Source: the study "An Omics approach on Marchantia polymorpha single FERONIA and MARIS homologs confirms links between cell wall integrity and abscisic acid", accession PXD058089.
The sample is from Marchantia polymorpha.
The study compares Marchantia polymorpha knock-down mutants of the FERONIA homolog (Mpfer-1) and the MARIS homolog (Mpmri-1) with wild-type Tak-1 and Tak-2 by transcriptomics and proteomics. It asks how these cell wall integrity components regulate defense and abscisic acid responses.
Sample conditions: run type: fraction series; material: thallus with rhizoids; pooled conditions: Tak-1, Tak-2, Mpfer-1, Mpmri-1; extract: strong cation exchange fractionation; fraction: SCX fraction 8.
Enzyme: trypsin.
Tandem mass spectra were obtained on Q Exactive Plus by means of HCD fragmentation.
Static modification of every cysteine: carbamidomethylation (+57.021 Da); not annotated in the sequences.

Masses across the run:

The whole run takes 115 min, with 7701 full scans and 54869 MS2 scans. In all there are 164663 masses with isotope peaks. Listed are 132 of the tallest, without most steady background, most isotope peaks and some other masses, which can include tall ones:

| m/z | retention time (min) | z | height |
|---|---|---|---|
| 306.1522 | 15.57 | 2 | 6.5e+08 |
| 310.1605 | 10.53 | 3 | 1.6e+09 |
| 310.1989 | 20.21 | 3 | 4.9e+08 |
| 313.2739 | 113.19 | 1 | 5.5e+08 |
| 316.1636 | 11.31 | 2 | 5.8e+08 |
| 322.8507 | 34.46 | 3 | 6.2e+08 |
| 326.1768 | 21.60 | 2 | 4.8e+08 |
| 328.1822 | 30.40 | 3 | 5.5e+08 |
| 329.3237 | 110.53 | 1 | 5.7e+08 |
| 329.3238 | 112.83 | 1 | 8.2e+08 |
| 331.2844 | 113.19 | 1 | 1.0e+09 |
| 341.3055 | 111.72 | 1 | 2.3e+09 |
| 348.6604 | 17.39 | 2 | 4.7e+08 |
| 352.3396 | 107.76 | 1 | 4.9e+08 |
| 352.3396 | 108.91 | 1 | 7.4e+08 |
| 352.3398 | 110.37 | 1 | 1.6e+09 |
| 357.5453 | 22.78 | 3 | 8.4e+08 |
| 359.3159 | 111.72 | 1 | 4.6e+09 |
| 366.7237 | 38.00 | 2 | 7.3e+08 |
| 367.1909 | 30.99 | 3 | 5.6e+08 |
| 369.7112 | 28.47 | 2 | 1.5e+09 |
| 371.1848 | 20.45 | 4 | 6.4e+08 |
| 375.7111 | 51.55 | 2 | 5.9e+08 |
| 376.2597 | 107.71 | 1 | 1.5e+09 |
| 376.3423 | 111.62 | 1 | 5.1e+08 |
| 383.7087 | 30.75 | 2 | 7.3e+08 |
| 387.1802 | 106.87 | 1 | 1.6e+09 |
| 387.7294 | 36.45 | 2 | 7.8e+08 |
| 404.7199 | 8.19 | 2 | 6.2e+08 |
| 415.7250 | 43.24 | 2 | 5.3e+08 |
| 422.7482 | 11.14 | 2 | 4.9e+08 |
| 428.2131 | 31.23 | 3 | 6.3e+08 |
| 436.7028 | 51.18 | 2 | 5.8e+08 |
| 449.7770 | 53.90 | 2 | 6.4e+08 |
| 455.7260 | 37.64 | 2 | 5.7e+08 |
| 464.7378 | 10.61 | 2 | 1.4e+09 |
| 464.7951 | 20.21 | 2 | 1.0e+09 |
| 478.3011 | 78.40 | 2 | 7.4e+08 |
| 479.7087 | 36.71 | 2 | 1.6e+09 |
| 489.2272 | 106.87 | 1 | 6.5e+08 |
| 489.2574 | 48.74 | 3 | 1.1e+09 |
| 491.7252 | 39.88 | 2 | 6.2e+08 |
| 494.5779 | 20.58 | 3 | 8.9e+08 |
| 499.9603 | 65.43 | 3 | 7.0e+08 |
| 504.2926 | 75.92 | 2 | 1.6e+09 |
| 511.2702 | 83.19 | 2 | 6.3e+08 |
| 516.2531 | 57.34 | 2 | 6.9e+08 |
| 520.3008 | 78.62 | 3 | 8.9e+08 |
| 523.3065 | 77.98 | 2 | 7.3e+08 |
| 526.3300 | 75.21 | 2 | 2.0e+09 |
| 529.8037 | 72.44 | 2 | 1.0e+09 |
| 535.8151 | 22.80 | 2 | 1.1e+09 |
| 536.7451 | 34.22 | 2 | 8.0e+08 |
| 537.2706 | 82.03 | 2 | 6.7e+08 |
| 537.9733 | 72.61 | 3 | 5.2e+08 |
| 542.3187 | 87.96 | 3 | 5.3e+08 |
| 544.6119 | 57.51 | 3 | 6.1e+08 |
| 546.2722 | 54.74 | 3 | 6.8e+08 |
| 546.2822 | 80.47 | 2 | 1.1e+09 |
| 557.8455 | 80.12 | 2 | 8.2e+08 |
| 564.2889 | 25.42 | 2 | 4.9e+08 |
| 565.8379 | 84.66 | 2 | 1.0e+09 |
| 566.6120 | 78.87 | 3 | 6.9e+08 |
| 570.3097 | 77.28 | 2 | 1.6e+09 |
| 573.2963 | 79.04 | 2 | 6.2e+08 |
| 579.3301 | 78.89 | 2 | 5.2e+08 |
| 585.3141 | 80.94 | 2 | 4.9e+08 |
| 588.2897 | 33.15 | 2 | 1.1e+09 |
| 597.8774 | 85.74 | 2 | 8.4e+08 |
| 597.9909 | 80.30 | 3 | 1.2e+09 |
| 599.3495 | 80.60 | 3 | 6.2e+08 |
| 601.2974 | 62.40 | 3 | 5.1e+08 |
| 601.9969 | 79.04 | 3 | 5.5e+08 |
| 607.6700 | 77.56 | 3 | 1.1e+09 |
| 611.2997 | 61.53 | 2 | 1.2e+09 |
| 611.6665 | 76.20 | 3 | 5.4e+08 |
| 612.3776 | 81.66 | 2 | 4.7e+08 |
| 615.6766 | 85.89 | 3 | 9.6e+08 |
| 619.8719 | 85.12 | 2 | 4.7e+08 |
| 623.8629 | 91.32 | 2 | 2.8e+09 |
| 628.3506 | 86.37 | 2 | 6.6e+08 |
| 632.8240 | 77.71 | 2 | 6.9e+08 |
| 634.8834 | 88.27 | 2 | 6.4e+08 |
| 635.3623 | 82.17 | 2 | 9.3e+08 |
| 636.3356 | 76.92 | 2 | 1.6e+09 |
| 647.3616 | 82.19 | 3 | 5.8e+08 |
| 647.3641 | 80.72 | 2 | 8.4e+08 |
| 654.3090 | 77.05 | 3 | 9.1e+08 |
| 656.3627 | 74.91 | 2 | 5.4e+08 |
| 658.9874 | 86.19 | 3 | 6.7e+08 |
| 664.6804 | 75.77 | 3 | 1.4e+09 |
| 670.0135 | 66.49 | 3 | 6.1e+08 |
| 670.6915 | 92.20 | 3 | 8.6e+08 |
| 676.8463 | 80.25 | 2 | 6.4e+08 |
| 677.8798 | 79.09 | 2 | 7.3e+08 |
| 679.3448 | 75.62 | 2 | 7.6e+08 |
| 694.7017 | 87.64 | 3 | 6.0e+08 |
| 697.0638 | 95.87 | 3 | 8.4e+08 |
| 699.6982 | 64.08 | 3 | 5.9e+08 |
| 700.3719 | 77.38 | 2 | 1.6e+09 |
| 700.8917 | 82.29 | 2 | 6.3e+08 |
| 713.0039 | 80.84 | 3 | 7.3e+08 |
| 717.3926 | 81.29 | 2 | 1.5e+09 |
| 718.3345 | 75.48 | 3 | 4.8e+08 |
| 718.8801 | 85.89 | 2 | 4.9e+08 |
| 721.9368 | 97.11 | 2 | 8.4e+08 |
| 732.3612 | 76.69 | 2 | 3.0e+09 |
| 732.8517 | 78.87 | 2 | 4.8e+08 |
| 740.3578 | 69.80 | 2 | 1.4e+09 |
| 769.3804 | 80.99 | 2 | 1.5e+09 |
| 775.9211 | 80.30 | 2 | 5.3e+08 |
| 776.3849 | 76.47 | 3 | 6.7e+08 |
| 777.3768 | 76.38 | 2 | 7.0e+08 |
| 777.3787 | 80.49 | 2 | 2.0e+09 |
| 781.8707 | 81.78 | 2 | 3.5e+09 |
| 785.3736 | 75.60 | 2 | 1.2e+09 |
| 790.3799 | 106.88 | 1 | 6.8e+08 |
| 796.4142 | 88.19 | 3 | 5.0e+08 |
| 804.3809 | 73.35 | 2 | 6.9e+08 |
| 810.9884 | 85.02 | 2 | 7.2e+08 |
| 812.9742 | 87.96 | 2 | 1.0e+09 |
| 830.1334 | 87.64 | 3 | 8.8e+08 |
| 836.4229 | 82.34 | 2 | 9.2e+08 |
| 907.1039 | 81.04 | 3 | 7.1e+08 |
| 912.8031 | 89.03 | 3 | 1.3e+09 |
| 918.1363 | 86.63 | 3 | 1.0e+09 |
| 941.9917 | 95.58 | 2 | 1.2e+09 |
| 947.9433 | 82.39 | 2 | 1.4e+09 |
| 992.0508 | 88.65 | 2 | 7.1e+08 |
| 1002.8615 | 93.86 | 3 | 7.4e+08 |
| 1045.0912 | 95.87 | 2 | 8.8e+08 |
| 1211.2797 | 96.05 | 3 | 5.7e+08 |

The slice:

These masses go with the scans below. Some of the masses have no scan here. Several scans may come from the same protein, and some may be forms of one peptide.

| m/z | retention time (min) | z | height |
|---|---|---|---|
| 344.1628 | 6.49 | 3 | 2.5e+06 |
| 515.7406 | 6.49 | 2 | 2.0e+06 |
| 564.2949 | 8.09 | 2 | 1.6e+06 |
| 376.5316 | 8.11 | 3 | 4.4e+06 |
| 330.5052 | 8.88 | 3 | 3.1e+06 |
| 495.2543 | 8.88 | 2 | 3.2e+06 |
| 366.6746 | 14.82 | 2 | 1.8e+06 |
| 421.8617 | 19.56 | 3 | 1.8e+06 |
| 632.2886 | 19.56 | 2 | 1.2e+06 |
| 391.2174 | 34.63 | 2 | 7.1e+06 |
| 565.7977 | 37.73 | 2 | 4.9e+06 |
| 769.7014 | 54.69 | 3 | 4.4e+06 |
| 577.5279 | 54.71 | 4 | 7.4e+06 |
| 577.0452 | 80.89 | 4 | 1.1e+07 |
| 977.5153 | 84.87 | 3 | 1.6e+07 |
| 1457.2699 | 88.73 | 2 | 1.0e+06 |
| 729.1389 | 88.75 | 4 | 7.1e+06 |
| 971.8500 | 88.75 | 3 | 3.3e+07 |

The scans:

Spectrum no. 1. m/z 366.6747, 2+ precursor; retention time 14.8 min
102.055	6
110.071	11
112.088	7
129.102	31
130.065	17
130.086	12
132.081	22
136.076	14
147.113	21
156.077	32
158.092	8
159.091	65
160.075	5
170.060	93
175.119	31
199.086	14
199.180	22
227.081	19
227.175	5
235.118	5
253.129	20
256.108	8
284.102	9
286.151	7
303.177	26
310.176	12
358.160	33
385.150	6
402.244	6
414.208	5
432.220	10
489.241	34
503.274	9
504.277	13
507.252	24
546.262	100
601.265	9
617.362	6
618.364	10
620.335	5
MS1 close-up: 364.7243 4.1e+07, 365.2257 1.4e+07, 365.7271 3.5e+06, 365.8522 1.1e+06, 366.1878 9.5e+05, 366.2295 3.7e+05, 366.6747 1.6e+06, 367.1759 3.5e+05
Peaks accounted for: immonium E at 102.055, immonium R-NH3 at 112.088, y1-NH3 at 158.092, immonium W at 159.091, y1 at 175.119, y3-NH3 at 286.151, y3 at 303.177, p-NH3++ at 358.160, y4-H2O at 414.208, y4 at 432.220, y5 at 489.241, y6 at 546.262
Candidate peptides: {"WGGEGAR": 0.99}

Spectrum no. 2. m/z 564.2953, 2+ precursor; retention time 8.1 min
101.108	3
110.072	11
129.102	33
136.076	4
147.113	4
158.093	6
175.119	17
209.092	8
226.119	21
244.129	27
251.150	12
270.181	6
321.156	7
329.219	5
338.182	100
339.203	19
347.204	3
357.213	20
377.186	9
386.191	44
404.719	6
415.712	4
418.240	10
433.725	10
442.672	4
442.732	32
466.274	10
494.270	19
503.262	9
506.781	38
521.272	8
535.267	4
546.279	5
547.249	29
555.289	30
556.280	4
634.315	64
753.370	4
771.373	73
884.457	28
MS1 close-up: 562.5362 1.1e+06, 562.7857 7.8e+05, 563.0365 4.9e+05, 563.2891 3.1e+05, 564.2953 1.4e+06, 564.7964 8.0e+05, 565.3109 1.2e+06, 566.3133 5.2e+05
Peaks accounted for: immonium K at 101.108, immonium H at 110.072, y1-NH3 at 158.093, y1 at 175.119, b2-H2O at 226.119, b2 at 244.129, int(LH) at 251.150, a3 at 329.219, int(LHS) at 338.182, b3-H2O at 339.203, y3 at 347.204, b3 at 357.213, y7-H2O++ at 377.186, y7++ at 386.191, y4 at 418.240, y8-H2O++ at 433.725, y8++ at 442.732, a4 at 466.274, b4 at 494.270, y9++ at 506.781, p-H2O++ at 555.289, y6 at 634.315, y7-H2O at 753.370, y7 at 771.373, y8 at 884.457
Candidate peptides: {"DKLHSEAATR": 0.99}

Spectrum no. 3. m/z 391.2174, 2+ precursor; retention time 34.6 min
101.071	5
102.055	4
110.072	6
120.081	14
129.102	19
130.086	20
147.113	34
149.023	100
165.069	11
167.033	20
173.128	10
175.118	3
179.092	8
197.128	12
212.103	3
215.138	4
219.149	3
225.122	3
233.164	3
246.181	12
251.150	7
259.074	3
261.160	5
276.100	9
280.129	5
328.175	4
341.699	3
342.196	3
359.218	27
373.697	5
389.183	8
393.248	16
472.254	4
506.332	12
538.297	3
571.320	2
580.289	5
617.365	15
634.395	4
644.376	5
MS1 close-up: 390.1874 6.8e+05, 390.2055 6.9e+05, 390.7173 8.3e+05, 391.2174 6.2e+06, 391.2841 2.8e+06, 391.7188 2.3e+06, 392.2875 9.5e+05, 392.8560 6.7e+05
Peaks accounted for: immonium F at 120.081, y1-H2O at 129.102, y1-NH3 at 130.086, y1 at 147.113, a2 at 233.164, y2 at 246.181, b2 at 261.160, int(AGM(ox)) at 276.100, p-CH4SO++ at 359.218, b5-CH4SO at 472.254, b6-CH4SO at 571.320
Candidate peptides: {"LFAGM(ox)VK": 0.45}

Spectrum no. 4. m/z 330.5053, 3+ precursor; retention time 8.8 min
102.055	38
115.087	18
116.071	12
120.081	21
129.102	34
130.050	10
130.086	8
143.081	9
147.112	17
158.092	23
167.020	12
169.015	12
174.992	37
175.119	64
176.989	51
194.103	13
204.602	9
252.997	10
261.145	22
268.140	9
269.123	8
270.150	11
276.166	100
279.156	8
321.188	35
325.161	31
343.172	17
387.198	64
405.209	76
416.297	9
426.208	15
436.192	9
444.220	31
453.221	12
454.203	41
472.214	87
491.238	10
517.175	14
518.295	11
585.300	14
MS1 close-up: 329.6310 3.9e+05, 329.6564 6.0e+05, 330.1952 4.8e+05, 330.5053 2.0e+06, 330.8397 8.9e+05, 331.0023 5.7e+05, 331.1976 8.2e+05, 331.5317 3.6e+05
Peaks accounted for: a1 at 102.055, y1-NH3 at 158.092, y1 at 175.119, y3-H2O++ at 194.103, b2-H2O at 268.140, b2-NH3 at 269.123, y2 at 276.166, b3-H2O at 325.161, b3 at 343.172, y3-H2O at 387.198, y3 at 405.209, a4 at 444.220, b4-H2O at 454.203, b4 at 472.214, y4 at 518.295, b5 at 585.300
Candidate peptides: {"ERGELETR": 0.99}

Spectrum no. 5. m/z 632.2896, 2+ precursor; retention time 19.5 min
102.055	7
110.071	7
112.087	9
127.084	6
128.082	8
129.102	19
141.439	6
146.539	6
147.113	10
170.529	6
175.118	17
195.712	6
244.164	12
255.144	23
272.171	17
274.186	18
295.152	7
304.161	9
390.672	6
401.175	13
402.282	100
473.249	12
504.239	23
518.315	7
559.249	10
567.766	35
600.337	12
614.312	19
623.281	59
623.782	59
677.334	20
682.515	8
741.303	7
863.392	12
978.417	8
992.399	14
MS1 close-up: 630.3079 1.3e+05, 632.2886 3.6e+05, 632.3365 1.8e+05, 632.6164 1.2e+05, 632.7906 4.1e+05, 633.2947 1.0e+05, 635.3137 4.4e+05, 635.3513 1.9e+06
Peaks accounted for: a1 at 102.055, immonium R-NH3 at 112.087, y1 at 175.118, y2-NH3 at 255.144, y2 at 272.171, b3 at 401.175, y4 at 473.249, y10-NH3++ at 559.249, y10++ at 567.766, p-H2O++ at 623.281, p-NH3++ at 623.782, y6 at 677.334, y8 at 863.392, y9 at 978.417, b9 at 992.399
Candidate peptides: {"ERDGEGFSNPR": 0.99}

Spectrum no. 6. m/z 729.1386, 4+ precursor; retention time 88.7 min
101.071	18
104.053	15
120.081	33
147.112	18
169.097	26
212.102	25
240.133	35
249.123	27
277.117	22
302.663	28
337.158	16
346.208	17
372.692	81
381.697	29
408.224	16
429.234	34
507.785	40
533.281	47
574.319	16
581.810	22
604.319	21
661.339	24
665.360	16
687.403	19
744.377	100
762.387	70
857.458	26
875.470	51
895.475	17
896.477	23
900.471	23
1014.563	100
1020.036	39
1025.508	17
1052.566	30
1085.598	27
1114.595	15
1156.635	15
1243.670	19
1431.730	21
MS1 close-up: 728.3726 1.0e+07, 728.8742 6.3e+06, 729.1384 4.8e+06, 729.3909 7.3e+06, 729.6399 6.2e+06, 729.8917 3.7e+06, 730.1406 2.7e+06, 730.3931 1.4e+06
Peaks accounted for: immonium Q at 101.071, immonium M at 104.053, y1 at 147.112, int(AP) at 169.097, int(PAA) at 240.133, b7++ at 302.663, b4 at 337.158, y3 at 346.208, b9-H2O++ at 372.692, b9++ at 381.697, int(PAAPA) at 408.224, b10-H2O++ at 429.234, y9++ at 507.785, b6 at 533.281, y5 at 574.319, b7 at 604.319, b8 at 661.339, y6 at 687.403, b9-H2O at 744.377, b9 at 762.387, b10-H2O at 857.458, b10 at 875.470, y18++ at 900.471, y9 at 1014.563, y21++ at 1020.036, y10 at 1085.598, b13 at 1114.595, y11 at 1156.635, y12 at 1243.670, y14 at 1431.730
Candidate peptides: {"HAGAPVAGTIPAAPASLGMSAAPMVLEVAQK": 0.99}

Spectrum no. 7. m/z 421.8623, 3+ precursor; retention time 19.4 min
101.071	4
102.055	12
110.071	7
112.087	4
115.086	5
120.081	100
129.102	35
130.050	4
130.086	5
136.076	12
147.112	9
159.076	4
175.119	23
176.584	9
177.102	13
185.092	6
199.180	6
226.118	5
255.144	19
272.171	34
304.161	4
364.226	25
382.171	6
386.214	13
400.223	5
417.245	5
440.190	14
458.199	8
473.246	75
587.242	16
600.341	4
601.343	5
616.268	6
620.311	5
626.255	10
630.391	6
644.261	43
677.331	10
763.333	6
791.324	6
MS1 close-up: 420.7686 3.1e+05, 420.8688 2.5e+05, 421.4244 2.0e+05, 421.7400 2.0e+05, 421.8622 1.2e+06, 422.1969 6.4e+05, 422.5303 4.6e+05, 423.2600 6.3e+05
The same neutral mass as scan 5, in a different charge state and at about the same time. Shared peaks include that scan's y1, y2, y4 and y6.
Peaks accounted for: a1 at 102.055, immonium R-NH3 at 112.087, immonium F at 120.081, y1 at 175.119, y2-NH3 at 255.144, y2 at 272.171, y3 at 386.214, b4-H2O at 440.190, b4 at 458.199, y4 at 473.246, b5 at 587.242, a6 at 616.268, y5 at 620.311, b6-H2O at 626.255, b6 at 644.261, y6 at 677.331, a7 at 763.333, b7 at 791.324
Candidate peptides: {"ERDGEGFSNPR": 0.99}

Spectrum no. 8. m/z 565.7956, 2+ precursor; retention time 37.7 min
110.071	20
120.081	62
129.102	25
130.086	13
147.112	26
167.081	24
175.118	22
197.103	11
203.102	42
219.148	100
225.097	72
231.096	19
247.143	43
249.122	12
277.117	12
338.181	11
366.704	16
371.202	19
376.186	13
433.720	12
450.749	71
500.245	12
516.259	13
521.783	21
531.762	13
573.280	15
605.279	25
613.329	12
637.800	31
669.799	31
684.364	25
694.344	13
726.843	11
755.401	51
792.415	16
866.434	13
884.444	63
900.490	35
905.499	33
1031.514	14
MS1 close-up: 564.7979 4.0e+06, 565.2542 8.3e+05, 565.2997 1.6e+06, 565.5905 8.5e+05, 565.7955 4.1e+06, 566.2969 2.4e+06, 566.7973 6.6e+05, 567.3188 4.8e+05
Peaks accounted for: immonium H at 110.071, immonium F at 120.081, y1-H2O at 129.102, y1-NH3 at 130.086, y1 at 147.112, int(HS-CO) at 197.103, a2 at 219.148, int(HS) at 225.097, b2 at 247.143, int(FE-CO) at 249.122, int(FE) at 277.117, y3 at 371.202, b3 at 376.186, y8-H2O++ at 433.720, y4 at 500.245, y9++ at 516.259, y5 at 613.329, y6 at 684.364, y7 at 755.401, y8-H2O at 866.434, y8 at 884.444, y9 at 1031.514
Candidate peptides: {"VFEAALEHSK": 0.99}

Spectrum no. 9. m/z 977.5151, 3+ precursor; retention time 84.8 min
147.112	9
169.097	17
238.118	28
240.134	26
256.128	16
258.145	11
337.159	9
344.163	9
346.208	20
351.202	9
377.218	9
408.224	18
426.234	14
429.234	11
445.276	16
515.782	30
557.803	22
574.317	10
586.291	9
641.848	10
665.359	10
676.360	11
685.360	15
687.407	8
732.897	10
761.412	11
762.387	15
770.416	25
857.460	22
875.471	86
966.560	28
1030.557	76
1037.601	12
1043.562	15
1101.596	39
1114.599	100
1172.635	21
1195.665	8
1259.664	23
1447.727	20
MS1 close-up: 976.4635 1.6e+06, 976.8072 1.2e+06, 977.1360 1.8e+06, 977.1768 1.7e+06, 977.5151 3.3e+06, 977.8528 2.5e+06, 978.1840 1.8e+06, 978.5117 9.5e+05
Peaks accounted for: y1 at 147.112, int(AP) at 169.097, int(PAS-H2O) at 238.118, int(PAA) at 240.134, int(PAS) at 256.128, y2-NH3 at 258.145, b4 at 337.159, int(PM(ox)V) at 344.163, y3 at 346.208, int(PAAPA) at 408.224, int(PVAGT) at 426.234, b10-H2O++ at 429.234, y4 at 445.276, y9++ at 515.782, b13++ at 557.803, y5 at 574.317, int(PM(ox)VLE) at 586.291, b15++ at 641.848, b16-H2O++ at 676.360, b16++ at 685.360, y6 at 687.407, b17-H2O++ at 732.897, b18-H2O++ at 761.412, b9 at 762.387, b18++ at 770.416, b10-H2O at 857.460, b10 at 875.471, y9-CH4SO at 966.560, y9 at 1030.557, y10-CH4SO at 1037.601, b12 at 1043.562, y10 at 1101.596, b13 at 1114.599, y11 at 1172.635, y12-CH4SO at 1195.665, y12 at 1259.664, y14 at 1447.727
Candidate peptides: {"HAGAPVAGTIPAAPASLGMSAAPM(ox)VLEVAQK selected as M+1": 0.95}

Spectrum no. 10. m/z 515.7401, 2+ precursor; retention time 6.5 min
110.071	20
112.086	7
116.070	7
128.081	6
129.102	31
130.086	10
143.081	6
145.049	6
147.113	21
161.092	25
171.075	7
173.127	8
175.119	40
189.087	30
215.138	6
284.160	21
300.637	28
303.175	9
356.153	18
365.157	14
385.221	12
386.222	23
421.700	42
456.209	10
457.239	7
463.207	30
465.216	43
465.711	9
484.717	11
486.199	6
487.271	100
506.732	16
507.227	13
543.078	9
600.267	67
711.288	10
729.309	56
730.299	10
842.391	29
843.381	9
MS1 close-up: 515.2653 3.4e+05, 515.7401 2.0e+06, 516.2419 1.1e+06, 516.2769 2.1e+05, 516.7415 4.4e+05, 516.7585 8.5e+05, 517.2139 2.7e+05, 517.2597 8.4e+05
Peaks accounted for: immonium H at 110.071, immonium R-NH3 at 112.086, a2 at 161.092, b2-H2O at 171.075, y1 at 175.119, b2 at 189.087, b3-H2O at 284.160, y4++ at 300.637, y2 at 303.175, y5-H2O++ at 356.153, y5++ at 365.157, y6++ at 421.700, y7-H2O++ at 456.209, y3 at 463.207, y7++ at 465.216, p-H2O++ at 506.732, p-NH3++ at 507.227, y4 at 600.267, y5 at 729.309, y6 at 842.391
Candidate peptides: {"TSLEHCQR": 0.99}

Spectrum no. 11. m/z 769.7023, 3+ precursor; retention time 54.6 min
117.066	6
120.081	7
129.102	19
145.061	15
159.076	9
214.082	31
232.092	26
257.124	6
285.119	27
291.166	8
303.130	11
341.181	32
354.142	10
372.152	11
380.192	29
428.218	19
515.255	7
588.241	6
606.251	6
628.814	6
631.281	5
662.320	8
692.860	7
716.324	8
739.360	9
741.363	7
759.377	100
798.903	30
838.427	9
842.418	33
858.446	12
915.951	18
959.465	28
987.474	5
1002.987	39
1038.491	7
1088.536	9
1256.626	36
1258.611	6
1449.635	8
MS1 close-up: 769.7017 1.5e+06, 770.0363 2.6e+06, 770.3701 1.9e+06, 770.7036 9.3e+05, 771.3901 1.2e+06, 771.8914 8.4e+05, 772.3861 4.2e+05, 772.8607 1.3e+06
Peaks accounted for: a2 at 117.066, immonium F at 120.081, y1-H2O at 129.102, b2 at 145.061, int(SA) at 159.076, b3-H2O at 214.082, b3 at 232.092, b4-H2O at 285.119, y3 at 291.166, b4 at 303.130, int(PDK) at 341.181, b5-H2O at 372.152, y7++ at 380.192, y4 at 428.218, y5 at 515.255, b7-H2O at 606.251, y12++ at 628.814, y6 at 662.320, y13++ at 692.860, b15-H2O++ at 716.324, y7-H2O at 741.363, y7 at 759.377, y15++ at 798.903, y16++ at 842.418, y8 at 858.446, y17++ at 915.951, y18++ at 959.465, y9 at 987.474, y19++ at 1002.987, y20++ at 1038.491, y10 at 1088.536, y12 at 1256.626, b15 at 1449.635
Candidate peptides: {"SGSASSFSPDKPATEVPFSHGSK": 0.99}

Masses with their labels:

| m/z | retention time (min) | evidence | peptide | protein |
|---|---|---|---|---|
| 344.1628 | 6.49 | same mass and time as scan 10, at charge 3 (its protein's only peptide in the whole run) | TSLEHCQR | Exoribonuclease phosphorolytic domain-containing protein (A0AAF6B095) (rests on one peptide) |
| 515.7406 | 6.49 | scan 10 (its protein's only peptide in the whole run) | TSLEHCQR | Exoribonuclease phosphorolytic domain-containing protein (A0AAF6B095) (rests on one peptide) |
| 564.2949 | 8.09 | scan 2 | DKLHSEAATR | Clp R domain-containing protein (A0A176VLV1) |
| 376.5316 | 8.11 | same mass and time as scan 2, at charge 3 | DKLHSEAATR | Clp R domain-containing protein (A0A176VLV1) |
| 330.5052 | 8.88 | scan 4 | ERGELETR | Clp R domain-containing protein (A0A176VLV1) |
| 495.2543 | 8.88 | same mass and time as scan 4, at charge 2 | ERGELETR | Clp R domain-containing protein (A0A176VLV1) |
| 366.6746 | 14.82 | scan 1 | WGGEGAR | rRNA methyltransferase 1, mitochondrial (A0AAF6BR38) |
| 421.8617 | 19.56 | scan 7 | ERDGEGFSNPR | rRNA methyltransferase 1, mitochondrial (A0AAF6BR38) |
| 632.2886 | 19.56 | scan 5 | ERDGEGFSNPR | rRNA methyltransferase 1, mitochondrial (A0AAF6BR38) |
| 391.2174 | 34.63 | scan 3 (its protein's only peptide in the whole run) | LFAGM(ox)VK (only a guess) | Germin-like protein (A0A176VKF6), if the peptide is right (rests on one peptide) |
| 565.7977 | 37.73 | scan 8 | VFEAALEHSK | Clp R domain-containing protein (A0A176VLV1) |
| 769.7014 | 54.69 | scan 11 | SGSASSFSPDKPATEVPFSHGSK | Clp R domain-containing protein (A0A176VLV1) |
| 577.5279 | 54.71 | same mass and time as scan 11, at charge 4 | SGSASSFSPDKPATEVPFSHGSK | Clp R domain-containing protein (A0A176VLV1) |
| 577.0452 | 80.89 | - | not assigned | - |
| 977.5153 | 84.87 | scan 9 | HAGAPVAGTIPAAPASLGMSAAPM(ox)VLEVAQK selected as M+1 | Thioredoxin domain-containing protein (A0A176VHX6) |
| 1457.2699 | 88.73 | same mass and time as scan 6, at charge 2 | HAGAPVAGTIPAAPASLGMSAAPMVLEVAQK | Thioredoxin domain-containing protein (A0A176VHX6) |
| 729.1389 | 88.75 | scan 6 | HAGAPVAGTIPAAPASLGMSAAPMVLEVAQK | Thioredoxin domain-containing protein (A0A176VHX6) |
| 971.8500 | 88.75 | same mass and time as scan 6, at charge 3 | HAGAPVAGTIPAAPASLGMSAAPMVLEVAQK | Thioredoxin domain-containing protein (A0A176VHX6) |

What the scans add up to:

- Scans 1, 5 and 7: 2 peptides of rRNA methyltransferase 1, mitochondrial (Mp_6g12020, A0AAF6BR38). These scans cover residues 167-177 and 186-192 of its 628 residues.
- Scans 2, 4, 8 and 11: 4 peptides of Clp R domain-containing protein (AXG93_3988s1100, A0A176VLV1). These scans cover residues 195-217, 219-228, 264-273 and 406-413 of its 1012 residues.